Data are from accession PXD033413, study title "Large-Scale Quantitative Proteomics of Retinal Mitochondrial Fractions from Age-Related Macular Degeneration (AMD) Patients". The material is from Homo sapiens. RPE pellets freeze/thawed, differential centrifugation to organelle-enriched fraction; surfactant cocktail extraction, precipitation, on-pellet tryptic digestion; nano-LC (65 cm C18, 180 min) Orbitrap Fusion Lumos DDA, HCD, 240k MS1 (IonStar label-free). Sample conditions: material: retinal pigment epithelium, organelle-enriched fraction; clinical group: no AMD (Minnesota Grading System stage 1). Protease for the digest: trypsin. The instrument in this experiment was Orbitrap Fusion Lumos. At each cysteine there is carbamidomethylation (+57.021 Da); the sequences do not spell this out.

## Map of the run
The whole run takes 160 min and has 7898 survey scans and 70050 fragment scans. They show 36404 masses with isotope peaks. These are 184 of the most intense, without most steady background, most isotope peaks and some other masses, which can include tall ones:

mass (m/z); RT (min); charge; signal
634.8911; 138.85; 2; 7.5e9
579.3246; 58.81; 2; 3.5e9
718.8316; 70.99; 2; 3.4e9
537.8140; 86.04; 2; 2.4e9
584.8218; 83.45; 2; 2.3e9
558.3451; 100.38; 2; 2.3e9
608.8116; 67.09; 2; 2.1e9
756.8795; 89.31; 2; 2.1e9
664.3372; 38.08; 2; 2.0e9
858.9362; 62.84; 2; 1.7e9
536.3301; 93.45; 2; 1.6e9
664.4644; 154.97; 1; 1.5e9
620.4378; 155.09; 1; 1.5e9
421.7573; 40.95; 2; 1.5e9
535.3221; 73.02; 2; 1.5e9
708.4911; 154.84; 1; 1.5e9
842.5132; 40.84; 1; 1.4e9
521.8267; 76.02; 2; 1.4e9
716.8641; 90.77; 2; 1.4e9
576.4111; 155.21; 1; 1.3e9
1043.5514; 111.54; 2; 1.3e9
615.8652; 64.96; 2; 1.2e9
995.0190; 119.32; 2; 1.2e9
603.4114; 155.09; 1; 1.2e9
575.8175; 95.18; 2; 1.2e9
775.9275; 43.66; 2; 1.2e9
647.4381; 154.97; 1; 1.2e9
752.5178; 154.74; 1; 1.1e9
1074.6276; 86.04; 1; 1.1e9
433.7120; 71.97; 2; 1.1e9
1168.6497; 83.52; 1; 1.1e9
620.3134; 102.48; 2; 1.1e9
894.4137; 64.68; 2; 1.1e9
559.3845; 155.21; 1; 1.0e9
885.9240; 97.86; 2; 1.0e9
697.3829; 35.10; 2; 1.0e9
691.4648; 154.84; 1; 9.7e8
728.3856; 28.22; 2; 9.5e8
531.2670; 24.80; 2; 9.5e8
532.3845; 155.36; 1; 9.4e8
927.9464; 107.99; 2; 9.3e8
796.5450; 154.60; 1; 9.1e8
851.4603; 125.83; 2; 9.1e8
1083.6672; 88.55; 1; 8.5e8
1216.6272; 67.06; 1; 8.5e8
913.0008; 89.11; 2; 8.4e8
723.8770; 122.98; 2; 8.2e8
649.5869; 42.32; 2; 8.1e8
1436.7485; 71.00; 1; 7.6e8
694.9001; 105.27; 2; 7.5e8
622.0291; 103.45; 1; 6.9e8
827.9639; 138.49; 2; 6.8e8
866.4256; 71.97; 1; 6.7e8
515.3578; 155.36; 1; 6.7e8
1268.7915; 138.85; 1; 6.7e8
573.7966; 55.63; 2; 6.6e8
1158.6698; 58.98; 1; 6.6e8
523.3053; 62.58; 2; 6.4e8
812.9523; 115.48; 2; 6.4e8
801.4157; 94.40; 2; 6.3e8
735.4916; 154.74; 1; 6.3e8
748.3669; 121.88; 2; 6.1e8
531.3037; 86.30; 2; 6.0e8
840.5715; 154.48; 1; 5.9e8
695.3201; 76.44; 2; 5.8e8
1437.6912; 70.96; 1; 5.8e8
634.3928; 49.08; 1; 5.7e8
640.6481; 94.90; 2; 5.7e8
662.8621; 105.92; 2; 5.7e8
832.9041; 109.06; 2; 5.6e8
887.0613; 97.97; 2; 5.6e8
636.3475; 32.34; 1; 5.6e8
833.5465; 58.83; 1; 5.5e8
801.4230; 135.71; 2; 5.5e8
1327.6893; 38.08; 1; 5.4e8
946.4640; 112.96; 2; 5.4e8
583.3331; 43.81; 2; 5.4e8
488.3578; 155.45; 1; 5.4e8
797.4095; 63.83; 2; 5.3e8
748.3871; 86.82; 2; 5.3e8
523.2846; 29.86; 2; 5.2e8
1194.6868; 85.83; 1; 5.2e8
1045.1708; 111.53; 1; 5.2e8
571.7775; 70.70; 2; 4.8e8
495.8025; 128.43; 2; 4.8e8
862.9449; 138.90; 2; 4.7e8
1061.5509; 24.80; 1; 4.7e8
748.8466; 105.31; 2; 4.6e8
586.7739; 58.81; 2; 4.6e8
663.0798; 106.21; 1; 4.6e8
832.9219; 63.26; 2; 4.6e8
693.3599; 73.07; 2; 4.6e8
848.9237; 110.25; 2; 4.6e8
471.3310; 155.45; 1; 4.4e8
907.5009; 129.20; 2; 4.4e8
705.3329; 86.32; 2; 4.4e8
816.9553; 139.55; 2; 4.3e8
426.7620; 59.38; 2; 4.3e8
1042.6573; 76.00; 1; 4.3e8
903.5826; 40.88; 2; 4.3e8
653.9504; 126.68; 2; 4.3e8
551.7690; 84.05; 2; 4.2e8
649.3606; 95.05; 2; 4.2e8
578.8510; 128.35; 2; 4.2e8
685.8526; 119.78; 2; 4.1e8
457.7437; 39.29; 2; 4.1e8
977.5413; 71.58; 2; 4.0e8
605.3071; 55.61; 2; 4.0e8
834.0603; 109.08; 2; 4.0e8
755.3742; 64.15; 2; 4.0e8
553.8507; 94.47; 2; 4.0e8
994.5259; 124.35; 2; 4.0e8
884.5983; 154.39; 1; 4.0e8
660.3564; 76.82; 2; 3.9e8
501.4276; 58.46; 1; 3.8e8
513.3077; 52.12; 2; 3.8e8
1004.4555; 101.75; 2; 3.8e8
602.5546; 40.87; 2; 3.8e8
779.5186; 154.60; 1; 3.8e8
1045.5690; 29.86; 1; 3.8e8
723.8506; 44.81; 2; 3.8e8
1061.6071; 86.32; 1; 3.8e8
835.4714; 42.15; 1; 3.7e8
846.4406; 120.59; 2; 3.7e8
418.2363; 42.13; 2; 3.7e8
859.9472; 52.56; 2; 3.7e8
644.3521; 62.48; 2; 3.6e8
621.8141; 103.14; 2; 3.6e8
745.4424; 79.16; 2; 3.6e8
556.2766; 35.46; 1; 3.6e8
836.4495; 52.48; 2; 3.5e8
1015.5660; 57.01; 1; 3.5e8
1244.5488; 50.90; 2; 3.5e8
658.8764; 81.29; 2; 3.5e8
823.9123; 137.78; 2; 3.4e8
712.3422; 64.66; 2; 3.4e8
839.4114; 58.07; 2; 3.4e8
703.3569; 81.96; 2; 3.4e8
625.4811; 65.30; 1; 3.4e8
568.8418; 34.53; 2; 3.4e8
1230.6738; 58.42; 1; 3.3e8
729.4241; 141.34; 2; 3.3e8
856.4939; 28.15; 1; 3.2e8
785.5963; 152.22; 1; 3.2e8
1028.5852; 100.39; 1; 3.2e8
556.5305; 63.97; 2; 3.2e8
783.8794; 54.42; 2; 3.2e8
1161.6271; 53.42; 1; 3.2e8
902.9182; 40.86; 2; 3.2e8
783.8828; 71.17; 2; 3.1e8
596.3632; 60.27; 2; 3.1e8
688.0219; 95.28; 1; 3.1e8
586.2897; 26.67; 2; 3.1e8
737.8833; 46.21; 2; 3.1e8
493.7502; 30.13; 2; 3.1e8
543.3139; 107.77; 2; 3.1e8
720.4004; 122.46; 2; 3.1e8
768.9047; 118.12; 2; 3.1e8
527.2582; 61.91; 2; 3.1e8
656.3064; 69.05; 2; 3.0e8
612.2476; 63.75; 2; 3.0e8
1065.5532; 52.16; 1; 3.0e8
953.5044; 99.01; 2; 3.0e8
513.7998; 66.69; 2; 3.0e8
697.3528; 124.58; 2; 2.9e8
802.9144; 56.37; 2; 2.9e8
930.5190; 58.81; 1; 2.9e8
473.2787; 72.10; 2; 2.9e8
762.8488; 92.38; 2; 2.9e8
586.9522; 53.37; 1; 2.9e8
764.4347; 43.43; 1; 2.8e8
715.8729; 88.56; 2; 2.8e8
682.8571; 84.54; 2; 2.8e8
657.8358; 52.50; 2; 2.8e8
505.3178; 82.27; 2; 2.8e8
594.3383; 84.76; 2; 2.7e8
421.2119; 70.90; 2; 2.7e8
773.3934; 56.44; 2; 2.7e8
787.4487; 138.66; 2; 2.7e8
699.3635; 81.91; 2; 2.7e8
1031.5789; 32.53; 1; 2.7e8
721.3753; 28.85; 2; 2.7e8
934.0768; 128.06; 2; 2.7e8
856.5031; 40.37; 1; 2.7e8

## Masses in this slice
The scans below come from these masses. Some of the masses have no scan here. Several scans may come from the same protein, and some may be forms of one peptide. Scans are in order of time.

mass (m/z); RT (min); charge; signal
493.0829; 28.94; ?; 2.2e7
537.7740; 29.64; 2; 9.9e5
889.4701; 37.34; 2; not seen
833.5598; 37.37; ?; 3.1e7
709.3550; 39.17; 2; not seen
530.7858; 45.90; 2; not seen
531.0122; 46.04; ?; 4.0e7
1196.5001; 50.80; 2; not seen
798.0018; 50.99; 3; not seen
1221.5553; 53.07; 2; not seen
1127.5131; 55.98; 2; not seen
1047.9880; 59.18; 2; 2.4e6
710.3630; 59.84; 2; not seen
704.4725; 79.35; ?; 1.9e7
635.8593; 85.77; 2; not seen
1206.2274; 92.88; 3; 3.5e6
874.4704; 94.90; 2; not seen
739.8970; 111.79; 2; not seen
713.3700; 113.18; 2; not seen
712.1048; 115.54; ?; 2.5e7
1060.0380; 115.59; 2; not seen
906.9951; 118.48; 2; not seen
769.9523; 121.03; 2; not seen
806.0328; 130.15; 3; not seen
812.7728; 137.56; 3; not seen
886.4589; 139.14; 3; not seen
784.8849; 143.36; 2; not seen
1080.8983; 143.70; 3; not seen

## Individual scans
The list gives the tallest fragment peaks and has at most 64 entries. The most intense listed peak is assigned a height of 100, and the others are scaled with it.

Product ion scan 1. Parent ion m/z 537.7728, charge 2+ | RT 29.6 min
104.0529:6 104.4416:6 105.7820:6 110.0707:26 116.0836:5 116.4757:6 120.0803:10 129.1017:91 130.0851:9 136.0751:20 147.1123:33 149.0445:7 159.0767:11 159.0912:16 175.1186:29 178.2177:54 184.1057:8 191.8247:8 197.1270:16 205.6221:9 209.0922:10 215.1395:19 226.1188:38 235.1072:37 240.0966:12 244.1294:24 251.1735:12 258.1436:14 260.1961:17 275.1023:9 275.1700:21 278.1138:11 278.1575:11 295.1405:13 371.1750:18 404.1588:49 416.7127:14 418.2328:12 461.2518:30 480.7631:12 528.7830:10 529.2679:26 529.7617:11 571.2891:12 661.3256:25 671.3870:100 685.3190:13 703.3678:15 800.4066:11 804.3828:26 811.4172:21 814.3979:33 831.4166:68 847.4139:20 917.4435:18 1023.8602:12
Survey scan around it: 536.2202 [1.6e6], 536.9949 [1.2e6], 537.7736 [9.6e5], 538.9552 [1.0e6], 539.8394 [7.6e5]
Peak labels:
* 147.11 = y1 +K
* 275.17 = y2 +Q
* 461.25 = y3 +W
* 671.39 = y5 +PL
* 831.42 = y6 +C
* 244.13 = b2 +DK
* 404.16 = b3 +C
* 129.10 = y1-H2O
* 130.09 = y1-NH3
* 258.14 = y2-NH3
* 814.40 = y6-NH3
* 226.12 = b2-H2O
* 371.18 = int(CPL)
* 159.09 = Imm-W
Top hit: DKCPLWQK, confident

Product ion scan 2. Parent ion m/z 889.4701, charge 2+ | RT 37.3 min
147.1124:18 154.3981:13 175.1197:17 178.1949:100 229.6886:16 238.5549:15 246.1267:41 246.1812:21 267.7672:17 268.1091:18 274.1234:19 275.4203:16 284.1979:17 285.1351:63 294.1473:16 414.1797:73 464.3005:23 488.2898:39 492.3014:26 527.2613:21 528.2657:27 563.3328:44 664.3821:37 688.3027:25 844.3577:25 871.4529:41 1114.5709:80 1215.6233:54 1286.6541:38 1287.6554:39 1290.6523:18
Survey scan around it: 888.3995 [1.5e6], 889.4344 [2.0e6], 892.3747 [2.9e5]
Peak labels:
* 147.11 = y1 +K
* 246.18 = y2 +V
* 488.29 = y4 +NQ
* 1114.57 = y9
* 1215.62 = y10 +T
* 1286.65 = y11 +A
* 284.20 = b3 +GII
* 492.30 = b5 +AH
* 563.33 = b6 +A
* 664.38 = b7 +T
* 1290.65 = b12
* 464.30 = a5
* 1287.66 = y11 iso1
Top hit: GIIAHATPQCQINQVK, fairly confident

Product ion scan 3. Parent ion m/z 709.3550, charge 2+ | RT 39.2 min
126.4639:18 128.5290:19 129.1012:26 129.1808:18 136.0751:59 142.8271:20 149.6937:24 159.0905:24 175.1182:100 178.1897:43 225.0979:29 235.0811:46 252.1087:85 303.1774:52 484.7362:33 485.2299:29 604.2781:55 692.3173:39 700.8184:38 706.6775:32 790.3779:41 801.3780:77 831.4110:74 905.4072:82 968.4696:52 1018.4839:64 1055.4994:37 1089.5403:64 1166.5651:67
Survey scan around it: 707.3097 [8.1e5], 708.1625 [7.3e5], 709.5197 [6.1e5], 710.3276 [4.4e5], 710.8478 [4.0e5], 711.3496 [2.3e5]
Peak labels:
* 175.12 = y1 +R
* 604.28 = y4 +HEY
* 790.38 = y6 +SV
* 905.41 = y7 +D
* 1018.48 = y8 +L
* 1089.54 = y9 +A
* 136.08 = Imm-Y
Top hit: LGSAALDSVHEYR, confident
Probable co-eluting peptide: EAYSHNLWDGAR (2+, m/z 709.82): y3 303.18, y7 831.41, y8 968.47, y9 1055.50

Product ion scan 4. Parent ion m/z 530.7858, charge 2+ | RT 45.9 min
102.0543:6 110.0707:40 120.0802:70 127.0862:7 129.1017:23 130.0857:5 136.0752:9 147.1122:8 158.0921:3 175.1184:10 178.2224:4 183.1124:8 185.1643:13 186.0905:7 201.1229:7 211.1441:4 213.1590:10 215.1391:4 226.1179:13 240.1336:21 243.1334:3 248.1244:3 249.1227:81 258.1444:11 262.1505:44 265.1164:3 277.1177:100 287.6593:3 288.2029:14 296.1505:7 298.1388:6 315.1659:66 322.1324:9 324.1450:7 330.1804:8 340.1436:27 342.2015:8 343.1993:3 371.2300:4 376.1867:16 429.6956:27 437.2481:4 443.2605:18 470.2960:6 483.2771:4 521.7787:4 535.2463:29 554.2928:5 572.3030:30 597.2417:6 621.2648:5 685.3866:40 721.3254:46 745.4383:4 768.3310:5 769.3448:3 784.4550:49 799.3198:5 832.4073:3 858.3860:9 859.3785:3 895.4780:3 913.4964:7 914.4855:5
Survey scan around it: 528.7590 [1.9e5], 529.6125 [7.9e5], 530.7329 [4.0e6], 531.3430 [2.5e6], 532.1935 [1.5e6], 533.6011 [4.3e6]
Peak labels:
* 315.17 = y3 +PQA
* 443.26 = y4 +K
* 572.30 = y5 +E
* 685.39 = y6 +I
* 343.20 = y6++
* 784.46 = y7 +V
* 913.50 = y8 +E
* 277.12 = b2 +FE
* 376.19 = b3 +V
* 298.14 = y3-NH3
* 554.29 = y5-H2O
* 249.12 = a2
* 521.78 = p-H2O++
* 185.16 = int(VI-CO)
* 213.16 = int(VI)
* 215.14 = int(IE-CO)
* 226.12 = int(PQ)
* 240.13 = int(EK-H2O)
* 243.13 = int(IE)
* 258.14 = int(EK)
* 342.20 = int(EVI)
* 371.23 = int(IEK)
* 470.30 = int(VIEK)
* 102.05 = Imm-E
* 120.08 = Imm-F
Top hit: FEVIEKPQA, confident

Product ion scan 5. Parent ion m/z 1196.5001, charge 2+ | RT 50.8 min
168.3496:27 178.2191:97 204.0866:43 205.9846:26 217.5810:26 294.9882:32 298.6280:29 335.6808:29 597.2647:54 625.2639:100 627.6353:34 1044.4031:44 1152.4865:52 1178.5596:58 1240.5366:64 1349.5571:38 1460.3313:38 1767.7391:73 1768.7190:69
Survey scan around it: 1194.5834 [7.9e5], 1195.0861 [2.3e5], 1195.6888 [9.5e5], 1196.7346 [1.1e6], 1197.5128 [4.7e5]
Peak labels:
* 1044.40 = y8
* 1240.54 = y10 +PV
* 1767.74 = y14
* 625.26 = b6
* 1152.49 = b10
Top hit: TQSGNHPEDWPVYQEGCMEK, tentative

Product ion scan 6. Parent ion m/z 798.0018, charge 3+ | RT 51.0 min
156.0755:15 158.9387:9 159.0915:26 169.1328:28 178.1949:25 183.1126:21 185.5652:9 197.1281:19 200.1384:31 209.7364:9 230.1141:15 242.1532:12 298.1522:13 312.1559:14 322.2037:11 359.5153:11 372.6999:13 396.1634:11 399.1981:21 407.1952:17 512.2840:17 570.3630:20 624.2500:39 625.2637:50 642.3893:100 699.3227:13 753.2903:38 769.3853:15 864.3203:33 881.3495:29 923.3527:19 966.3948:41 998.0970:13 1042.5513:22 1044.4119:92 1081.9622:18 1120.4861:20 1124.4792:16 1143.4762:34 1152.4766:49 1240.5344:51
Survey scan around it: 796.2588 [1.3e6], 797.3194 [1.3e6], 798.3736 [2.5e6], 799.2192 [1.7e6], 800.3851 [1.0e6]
Peak labels:
* 407.20 = y3 +MEK
* 624.25 = y5 +GC
* 753.29 = y6 +E
* 881.35 = y7 +Q
* 1044.41 = y8 +Y
* 1143.48 = y9 +V
* 1240.53 = y10 +P
* 1081.96 = y18++
* 230.11 = b2 +TQ
* 625.26 = b6
* 966.39 = b9 +PED
* 1152.48 = b10 +W
* 864.32 = y7-NH3
* 1124.48 = a10
* 169.13 = int(PV-CO)
* 197.13 = int(PV)
* 396.16 = int(SGNH)
* 159.09 = Imm-W
Top hit: TQSGNHPEDWPVYQEGCMEK, confident

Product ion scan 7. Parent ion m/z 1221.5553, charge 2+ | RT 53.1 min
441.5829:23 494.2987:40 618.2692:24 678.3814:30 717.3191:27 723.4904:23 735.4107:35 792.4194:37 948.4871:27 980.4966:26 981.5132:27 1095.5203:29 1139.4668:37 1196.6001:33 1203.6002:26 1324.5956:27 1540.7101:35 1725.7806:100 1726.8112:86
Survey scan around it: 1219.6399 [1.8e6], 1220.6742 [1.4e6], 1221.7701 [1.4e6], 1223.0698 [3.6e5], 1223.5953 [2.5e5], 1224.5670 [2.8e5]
Peak labels:
* 494.30 = y4
* 678.38 = y6 +P[Oxidation]A
* 735.41 = y7 +G
* 792.42 = y8 +G
* 980.50 = y10 +ST
* 1095.52 = y11 +D
* 1196.60 = y12 +T
* 1540.71 = y15 +TDQ
* 1725.78 = y17 +GQ
* 717.32 = b7
Top hit: AMQGTEVGQTDQTDSTGGP[Oxidation]AFLSK, doubtful

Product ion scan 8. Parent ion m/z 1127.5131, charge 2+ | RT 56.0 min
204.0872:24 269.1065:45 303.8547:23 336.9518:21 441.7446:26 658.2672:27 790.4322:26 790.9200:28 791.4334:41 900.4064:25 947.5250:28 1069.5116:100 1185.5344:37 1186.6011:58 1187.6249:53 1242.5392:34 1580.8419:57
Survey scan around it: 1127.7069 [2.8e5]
Peak labels:
* 1069.51 = y11
* 269.11 = b2 +HM
* 658.27 = b6
* 1185.53 = b11
* 1242.54 = b12 +G
Top hit: HMSSSQELLGDGPPGPSSPMSR, tentative

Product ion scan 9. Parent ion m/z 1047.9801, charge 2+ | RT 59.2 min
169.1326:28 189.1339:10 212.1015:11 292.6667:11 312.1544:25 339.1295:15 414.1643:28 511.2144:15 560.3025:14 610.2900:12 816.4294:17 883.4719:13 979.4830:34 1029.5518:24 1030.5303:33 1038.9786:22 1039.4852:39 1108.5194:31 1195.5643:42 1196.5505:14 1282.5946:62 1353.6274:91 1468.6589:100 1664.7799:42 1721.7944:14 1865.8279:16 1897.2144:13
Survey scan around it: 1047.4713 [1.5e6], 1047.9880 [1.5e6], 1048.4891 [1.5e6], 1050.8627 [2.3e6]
Peak labels:
* 189.13 = y1 +R[Methyl]
* 560.30 = y4 +ELE
* 816.43 = y6 +QQ
* 979.48 = y7 +Y
* 1108.52 = y8 +E
* 1195.56 = y9 +S
* 1282.59 = y10 +S
* 1353.63 = y11 +A
* 1468.66 = y12 +D
* 1664.78 = y14 +PV
* 1721.79 = y15 +G
* 1865.83 = y17 +SG
* 212.10 = b2-H2O
* 414.16 = b5-NH3
* 511.21 = b6-NH3
* 610.29 = b7-NH3
* 1038.98 = p-H2O++
* 1039.49 = p-NH3++
* 312.15 = int(PVD)
Top hit: QTSGGPVDASSEYQQELER[Methyl], leaning or QTSGGPVDASSEYQQE[Methyl]LER, doubtful or QTSGGPVDASSEYQQELE[Methyl]R, doubtful
Localization is not certain.

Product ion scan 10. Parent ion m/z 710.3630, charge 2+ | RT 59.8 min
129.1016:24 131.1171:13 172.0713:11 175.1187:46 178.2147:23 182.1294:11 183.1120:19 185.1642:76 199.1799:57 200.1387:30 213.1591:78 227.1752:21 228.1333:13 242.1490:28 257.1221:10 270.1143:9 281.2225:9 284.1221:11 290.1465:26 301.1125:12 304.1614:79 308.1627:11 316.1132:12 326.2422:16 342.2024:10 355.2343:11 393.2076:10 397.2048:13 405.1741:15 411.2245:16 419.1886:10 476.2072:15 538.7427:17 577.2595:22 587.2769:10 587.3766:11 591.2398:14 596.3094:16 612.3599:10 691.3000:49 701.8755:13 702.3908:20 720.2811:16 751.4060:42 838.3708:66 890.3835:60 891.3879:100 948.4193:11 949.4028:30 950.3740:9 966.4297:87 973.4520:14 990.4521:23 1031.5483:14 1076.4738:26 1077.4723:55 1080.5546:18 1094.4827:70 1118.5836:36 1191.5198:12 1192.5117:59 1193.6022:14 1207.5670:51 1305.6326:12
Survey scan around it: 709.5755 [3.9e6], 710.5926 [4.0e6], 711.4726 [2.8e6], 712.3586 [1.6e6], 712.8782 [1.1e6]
Peak labels:
* 175.12 = y1 +R
* 304.16 = y2 +E
* 419.19 = y3 +D
* 476.21 = y4 +G
* 577.26 = y5 +T
* 691.30 = y6 +N
* 838.37 = y7 +F
* 966.43 = y8 +Q
* 1094.48 = y9 +Q
* 1207.57 = y10 +L
* 213.16 = b2 +VL
* 326.24 = b3 +L
* 948.42 = y8-H2O
* 949.40 = y8-NH3
* 1076.47 = y9-H2O
* 1077.47 = y9-NH3
* 538.74 = y9-H2O++
* 185.16 = a2
* 242.15 = int(LQ)
* 257.12 = int(QQ)
* 355.23 = int(LLQ)
Top hit: VLLQQFNTGDER, confident
Probable co-eluting peptide: ILDSVGIEADDDR (2+, m/z 709.34): b2 227.18, y2 290.15, b3 342.20, y3 405.17, y5 591.24, y6 720.28, y8 890.38

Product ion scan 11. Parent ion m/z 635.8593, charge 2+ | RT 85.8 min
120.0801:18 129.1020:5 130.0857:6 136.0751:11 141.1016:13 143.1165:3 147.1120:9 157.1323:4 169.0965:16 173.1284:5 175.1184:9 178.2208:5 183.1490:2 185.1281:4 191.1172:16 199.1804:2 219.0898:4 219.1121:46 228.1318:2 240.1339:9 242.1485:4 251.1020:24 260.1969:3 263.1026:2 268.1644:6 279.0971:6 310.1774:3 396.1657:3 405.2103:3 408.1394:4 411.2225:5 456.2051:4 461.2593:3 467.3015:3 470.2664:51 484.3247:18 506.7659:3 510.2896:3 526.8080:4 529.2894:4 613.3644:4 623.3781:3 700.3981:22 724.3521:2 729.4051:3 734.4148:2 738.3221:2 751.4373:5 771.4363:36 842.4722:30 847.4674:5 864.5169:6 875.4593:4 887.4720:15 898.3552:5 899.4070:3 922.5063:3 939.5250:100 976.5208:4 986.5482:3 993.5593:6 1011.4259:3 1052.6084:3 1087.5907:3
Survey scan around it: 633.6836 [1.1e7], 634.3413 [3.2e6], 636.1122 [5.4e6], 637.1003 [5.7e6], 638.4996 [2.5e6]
Peak labels:
* 175.12 = y1 +R
* 484.32 = y4 +PVI
* 613.36 = y5 +E
* 700.40 = y6 +S
* 771.44 = y7 +A
* 842.47 = y8 +A
* 939.53 = y9 +P
* 470.27 = y9++
* 1052.61 = y10 +L
* 526.81 = y10++
* 219.11 = b2 +FA
* 467.30 = y4-NH3
* 922.51 = y9-NH3
* 461.26 = y9-H2O++
* 191.12 = a2
* 141.10 = int(PA-CO)
* 157.13 = int(AL-CO)
* 169.10 = int(PA)
* 185.13 = int(AL)
* 240.13 = int(PAA)
* 456.21 = int(PAASE)
* 120.08 = Imm-F
Top hit: FALPAASEPVIR, confident

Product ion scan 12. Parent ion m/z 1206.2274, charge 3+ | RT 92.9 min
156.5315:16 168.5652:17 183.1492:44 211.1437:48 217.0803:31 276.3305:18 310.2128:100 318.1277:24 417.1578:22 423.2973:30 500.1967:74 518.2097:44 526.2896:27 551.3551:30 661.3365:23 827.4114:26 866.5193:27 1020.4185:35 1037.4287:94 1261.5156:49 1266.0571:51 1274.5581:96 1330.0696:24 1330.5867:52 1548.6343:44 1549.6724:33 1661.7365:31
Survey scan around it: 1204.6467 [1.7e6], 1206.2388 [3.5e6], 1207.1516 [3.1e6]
Peak labels: none made
Top hit: not identified
Several fragments fit a peptide of similar m/z: EATDTPIVIQPASATETTQLTADSHPSYHTDGFN (3+, m/z 1205.89): b5 518.21, b8 827.41, y9 1037.43, y11 1261.52, y14 1548.63

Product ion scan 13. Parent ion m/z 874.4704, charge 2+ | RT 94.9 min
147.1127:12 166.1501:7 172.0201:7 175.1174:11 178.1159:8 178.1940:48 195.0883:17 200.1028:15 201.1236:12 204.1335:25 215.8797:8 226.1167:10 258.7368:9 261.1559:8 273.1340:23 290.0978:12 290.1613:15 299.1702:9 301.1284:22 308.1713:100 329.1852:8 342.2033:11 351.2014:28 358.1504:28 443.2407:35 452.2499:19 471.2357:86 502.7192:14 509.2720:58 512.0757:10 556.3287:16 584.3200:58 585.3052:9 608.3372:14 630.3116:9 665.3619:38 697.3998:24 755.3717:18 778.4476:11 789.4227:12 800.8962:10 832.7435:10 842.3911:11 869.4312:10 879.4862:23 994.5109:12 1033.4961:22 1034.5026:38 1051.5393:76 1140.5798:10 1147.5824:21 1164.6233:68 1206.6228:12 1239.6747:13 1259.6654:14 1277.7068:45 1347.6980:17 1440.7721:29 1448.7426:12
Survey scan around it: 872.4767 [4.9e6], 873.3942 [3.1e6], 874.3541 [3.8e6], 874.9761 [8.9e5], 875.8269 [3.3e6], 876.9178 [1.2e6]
Peak labels:
* 147.11 = y1 +K
* 204.13 = y2 +G
* 351.20 = y3 +F
* 452.25 = y4 +T
* 509.27 = y5 +G
* 608.34 = y6 +V
* 665.36 = y7 +G
* 778.45 = y8 +L
* 879.49 = y9 +T
* 994.51 = y10 +D
* 1051.54 = y11 +G
* 1164.62 = y12 +L
* 1277.71 = y13 +I
* 1440.77 = y14 +Y
* 789.42 = y15++ +H
* 308.17 = b3 +IGH
* 471.24 = b4 +Y
* 584.32 = b5 +I
* 697.40 = b6 +L
* 1239.67 = b12
* 1034.50 = y11-NH3
* 1147.58 = y12-NH3
* 290.16 = b3-H2O
* 443.24 = a4
* 195.09 = int(GH)
* 273.13 = int(HY-CO)
* 301.13 = int(HY)
* 358.15 = int(GHY)
Top hit: IGHYILGDTLGVGTFGK, confident

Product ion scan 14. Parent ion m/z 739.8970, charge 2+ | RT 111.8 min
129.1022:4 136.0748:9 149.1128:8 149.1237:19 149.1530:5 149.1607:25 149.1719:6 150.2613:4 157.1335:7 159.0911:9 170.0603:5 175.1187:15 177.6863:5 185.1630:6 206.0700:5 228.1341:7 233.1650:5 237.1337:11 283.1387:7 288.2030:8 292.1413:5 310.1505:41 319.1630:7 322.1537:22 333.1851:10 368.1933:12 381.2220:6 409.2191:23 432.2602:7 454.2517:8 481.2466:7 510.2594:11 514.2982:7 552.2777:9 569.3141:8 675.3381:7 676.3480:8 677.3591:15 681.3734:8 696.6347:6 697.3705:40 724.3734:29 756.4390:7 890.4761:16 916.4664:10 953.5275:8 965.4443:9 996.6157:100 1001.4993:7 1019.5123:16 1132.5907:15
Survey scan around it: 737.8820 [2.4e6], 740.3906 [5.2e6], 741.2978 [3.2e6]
Peak labels: none made
Top hit: no peptide assigned

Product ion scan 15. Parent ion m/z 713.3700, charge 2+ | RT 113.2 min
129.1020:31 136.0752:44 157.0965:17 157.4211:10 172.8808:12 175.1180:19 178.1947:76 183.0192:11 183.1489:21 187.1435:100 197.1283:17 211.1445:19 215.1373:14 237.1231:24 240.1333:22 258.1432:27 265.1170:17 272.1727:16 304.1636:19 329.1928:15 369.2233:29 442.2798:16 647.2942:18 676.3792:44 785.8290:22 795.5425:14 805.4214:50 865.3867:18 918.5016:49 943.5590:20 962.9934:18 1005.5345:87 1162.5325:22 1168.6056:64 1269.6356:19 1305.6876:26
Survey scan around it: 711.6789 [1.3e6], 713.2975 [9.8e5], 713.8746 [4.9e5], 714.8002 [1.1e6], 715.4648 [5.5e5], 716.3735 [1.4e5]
Peak labels:
* 175.12 = y1 +R
* 272.17 = y2 +P
* 329.19 = y3 +G
* 442.28 = y4 +L
* 676.38 = y6 +SF
* 805.42 = y7 +E
* 918.50 = y8 +L
* 1005.53 = y9 +S
* 1168.61 = y10 +Y
* 1269.64 = y11 +T
* 157.10 = b2 +GV
* 258.14 = b3 +T
* 240.13 = b3-H2O
* 129.10 = a2
* 237.12 = int(TY-CO)
* 265.12 = int(TY)
* 136.08 = Imm-Y
Top hit: GVTYSLESFLGPR, confident

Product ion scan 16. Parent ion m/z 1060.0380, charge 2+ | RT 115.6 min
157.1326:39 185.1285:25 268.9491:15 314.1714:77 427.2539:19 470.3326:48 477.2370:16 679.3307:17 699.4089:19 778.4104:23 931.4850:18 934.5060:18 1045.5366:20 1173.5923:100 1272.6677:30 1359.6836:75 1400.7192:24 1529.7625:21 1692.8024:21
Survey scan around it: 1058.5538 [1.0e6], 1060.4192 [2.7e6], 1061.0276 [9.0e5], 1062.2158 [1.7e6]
Peak labels:
* 470.33 = y4
* 699.41 = y6 +DN
* 931.49 = y8 +TM
* 1045.54 = y9 +N
* 1173.59 = y11 +GA
* 1272.67 = y12 +V
* 1400.72 = y13 +Q
* 1529.76 = y14 +E
* 185.13 = b2 +AI
* 314.17 = b3 +E
* 427.25 = b4 +I
* 157.13 = a2
Top hit: AIEIYEQVGANTMDNPLLK, confident

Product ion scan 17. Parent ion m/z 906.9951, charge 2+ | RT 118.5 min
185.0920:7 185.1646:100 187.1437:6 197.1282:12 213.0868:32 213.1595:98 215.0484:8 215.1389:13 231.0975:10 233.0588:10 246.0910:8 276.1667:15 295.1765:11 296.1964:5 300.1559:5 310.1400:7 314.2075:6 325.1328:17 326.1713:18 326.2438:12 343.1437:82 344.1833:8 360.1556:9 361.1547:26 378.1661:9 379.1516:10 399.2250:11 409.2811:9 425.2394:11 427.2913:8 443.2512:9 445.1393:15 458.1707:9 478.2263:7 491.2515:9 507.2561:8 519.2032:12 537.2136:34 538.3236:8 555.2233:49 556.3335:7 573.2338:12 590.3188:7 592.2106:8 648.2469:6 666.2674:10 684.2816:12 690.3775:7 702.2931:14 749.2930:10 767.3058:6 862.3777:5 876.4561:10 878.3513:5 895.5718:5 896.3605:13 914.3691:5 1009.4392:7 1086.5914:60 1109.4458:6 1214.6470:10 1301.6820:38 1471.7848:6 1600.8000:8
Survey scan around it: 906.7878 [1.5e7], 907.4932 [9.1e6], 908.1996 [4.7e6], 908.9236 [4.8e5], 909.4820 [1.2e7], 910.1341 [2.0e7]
Peak labels:
* 276.17 = y2 +TR
* 478.23 = y4 +SD
* 690.38 = y6 +LV
* 876.46 = y7 +W
* 1086.59 = y9 +PI
* 1214.65 = y10 +Q
* 1301.68 = y11 +S
* 1471.78 = y13 +GI
* 213.16 = b2 +IV
* 399.23 = b4 +EG
* 185.16 = a2
* 314.21 = a3
* 300.16 = int(EGI)
Top hit: IVEGISQPIWLVSDTR, confident

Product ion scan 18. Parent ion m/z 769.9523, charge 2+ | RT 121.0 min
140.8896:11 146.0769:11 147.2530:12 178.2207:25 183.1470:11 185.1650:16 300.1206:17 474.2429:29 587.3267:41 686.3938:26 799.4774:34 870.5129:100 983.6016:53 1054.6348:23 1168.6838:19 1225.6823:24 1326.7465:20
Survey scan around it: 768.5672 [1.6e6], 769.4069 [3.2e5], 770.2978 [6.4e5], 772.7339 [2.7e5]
Peak labels:
* 474.24 = y6
* 587.33 = y7 +L
* 686.39 = y8 +V
* 799.48 = y9 +L
* 870.51 = y10 +A
* 983.60 = y11 +I
* 1054.63 = y12 +A
* 1168.68 = y13 +N
* 1326.75 = y15 +TG
* 185.17 = a2
Top hit: VLTGNAIALVLGGGGAR, confident

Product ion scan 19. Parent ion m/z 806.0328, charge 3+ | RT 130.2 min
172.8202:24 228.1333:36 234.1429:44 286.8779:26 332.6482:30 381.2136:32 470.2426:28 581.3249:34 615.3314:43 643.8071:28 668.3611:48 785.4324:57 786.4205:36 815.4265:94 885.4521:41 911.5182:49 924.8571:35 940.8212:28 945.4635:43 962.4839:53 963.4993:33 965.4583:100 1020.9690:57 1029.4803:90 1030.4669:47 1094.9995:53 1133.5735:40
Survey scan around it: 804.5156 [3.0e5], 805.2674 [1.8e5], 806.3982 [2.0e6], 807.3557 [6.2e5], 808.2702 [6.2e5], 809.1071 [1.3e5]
Peak labels:
* 234.14 = y2 +SK
* 381.21 = y3 +F
* 581.32 = y5 +SL
* 668.36 = y6 +S
* 815.43 = y7 +F
* 962.48 = y8 +F
* 1133.57 = y10 +GN
* 615.33 = b6-H2O
* 785.43 = b8-H2O
* 945.46 = b9-H2O
Top hit: EGPLVHVACCCGNFFSSLFSK, fairly confident

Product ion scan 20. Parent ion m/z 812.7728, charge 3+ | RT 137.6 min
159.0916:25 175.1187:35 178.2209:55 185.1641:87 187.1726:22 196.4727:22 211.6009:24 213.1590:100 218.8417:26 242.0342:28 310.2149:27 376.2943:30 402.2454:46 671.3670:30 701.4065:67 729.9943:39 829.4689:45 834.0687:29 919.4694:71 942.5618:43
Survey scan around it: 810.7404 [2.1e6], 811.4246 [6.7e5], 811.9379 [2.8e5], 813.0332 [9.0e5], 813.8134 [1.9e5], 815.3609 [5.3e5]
Peak labels:
* 175.12 = y1 +R
* 402.25 = y3 +VQ
* 701.41 = y5 +WI
* 829.47 = y6 +Q
* 942.56 = y7 +L
* 919.47 = y16++
* 213.16 = b2 +VL
* 185.16 = a2
* 159.09 = Imm-W
Top hit: VLVTSVPHAMTGSDVLQWIVQR, fairly confident

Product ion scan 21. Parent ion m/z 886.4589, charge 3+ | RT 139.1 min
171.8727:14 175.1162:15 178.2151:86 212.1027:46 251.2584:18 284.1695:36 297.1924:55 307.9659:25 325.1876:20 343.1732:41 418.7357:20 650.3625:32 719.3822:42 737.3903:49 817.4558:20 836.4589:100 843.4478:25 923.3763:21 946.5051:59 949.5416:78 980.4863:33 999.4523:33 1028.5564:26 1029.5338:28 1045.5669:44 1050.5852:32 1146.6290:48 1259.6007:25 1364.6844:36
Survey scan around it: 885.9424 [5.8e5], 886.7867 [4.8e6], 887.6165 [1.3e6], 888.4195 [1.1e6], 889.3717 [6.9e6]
Peak labels:
* 817.46 = y7
* 946.51 = y8 +E
* 1045.57 = y9 +V
* 1146.63 = y10 +T
* 1364.68 = y12 +SM
* 343.17 = b3 +RGE
* 650.36 = b6 +PPL
* 737.39 = b7 +S
* 836.46 = b8 +V
* 418.74 = b8++
* 949.54 = b9 +L
* 1050.59 = b10 +T
* 1028.56 = y9-NH3
* 212.10 = b4-NH3++
* 719.38 = b7-H2O
Top hit: RGEPPLSVLTQDSMTVEDVETLIK, fairly confident

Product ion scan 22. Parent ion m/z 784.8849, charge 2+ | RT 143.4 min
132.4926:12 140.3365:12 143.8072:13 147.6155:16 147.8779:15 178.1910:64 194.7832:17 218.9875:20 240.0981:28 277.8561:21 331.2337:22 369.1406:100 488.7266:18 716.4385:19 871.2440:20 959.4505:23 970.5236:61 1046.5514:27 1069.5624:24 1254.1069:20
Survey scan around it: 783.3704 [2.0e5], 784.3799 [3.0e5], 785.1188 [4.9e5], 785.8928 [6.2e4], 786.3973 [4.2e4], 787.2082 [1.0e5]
Peak labels:
* 331.23 = y3 +LAK
* 970.52 = y8
* 240.10 = b2 +[Gln->pyro-Glu]-QQ
* 369.14 = b3 +E
Top hit: [Gln->pyro-Glu]-QQEMVDTFLYLAK, fairly confident

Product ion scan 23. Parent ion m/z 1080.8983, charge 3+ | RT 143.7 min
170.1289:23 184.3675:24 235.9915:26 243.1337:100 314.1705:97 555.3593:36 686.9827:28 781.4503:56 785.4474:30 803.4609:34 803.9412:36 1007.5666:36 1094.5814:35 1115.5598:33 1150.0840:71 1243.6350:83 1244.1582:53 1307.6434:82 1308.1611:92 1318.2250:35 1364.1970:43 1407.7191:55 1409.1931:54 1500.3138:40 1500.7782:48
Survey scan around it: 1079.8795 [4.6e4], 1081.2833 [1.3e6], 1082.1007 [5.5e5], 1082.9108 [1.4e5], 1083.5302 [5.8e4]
Peak labels:
* 555.36 = y5
* 781.45 = y7 +PE
* 1007.57 = y9 +PE
* 1094.58 = y10 +S
* 803.46 = y14++
* 1150.08 = y20++
* 1307.64 = y23++ +ESV
* 1364.20 = y24++ +I
* 1407.72 = y25++ +S
* 243.13 = b2 +IE
* 314.17 = b3 +A
Top hit: IEALSIESVASCLFDRLELSPEPEGPLLR, fairly confident

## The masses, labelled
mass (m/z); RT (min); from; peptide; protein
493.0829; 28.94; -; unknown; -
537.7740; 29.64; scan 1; DKCPLWQK; CLCN4
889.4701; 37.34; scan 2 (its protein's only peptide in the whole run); GIIAHATPQCQINQVK; PLA1A (rests on one peptide)
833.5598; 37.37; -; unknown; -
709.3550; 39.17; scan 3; LGSAALDSVHEYR; PNPLA7
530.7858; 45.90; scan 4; FEVIEKPQA; ATP5PF
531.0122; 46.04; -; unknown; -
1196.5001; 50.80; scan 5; TQSGNHPEDWPVYQEGCMEK (uncertain); CD82, if the peptide is right
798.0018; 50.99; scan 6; TQSGNHPEDWPVYQEGCMEK; CD82
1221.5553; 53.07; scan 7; AMQGTEVGQTDQTDSTGGP[Oxidation]AFLSK (only a guess); MIA3, if the peptide is right
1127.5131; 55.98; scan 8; HMSSSQELLGDGPPGPSSPMSR (uncertain); CASKIN1, if the peptide is right
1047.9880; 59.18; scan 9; QTSGGPVDASSEYQQELER[Methyl] (site uncertain); ATP5PF
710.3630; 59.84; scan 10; VLLQQFNTGDER; RAPGEF4
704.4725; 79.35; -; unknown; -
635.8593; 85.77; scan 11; FALPAASEPVIR; RTN4
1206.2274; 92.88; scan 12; unknown; -
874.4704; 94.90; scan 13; IGHYILGDTLGVGTFGK; PRKAA1
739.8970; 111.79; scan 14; unknown; -
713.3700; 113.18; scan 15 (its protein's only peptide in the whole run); GVTYSLESFLGPR; PISD (rests on one peptide)
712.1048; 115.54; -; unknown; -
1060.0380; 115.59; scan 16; AIEIYEQVGANTMDNPLLK; NAPB
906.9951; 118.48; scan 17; IVEGISQPIWLVSDTR; PMVK
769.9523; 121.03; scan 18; VLTGNAIALVLGGGGAR; PNPLA7
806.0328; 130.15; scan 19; EGPLVHVACCCGNFFSSLFSK; CLCN4
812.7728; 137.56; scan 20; VLVTSVPHAMTGSDVLQWIVQR; RGS9
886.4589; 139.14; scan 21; RGEPPLSVLTQDSMTVEDVETLIK; CLCN4
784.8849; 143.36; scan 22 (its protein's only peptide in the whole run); [Gln->pyro-Glu]-QQEMVDTFLYLAK; TTC8 (rests on one peptide)
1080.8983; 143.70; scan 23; IEALSIESVASCLFDRLELSPEPEGPLLR; MFRP

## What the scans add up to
- Scans 1, 19 and 21: 3 peptides of H(+)/Cl(-) exchange transporter 4 (CLCN4, P51793). These scans cover residues 127-134, 224-244 and 604-627 of its 760 residues.
- Scans 3 and 18: 2 peptides of Patatin-like phospholipase domain-containing protein 7 (PNPLA7, Q6ZV29). These scans cover residues 772-784 and 920-936 of its 1317 residues.
- Scans 4 and 9: 2 peptides of ATP synthase peripheral stalk subunit F6, mitochondrial (ATP5PF, P18859). These scans cover residues 55-73 and 100-108 of its 108 residues.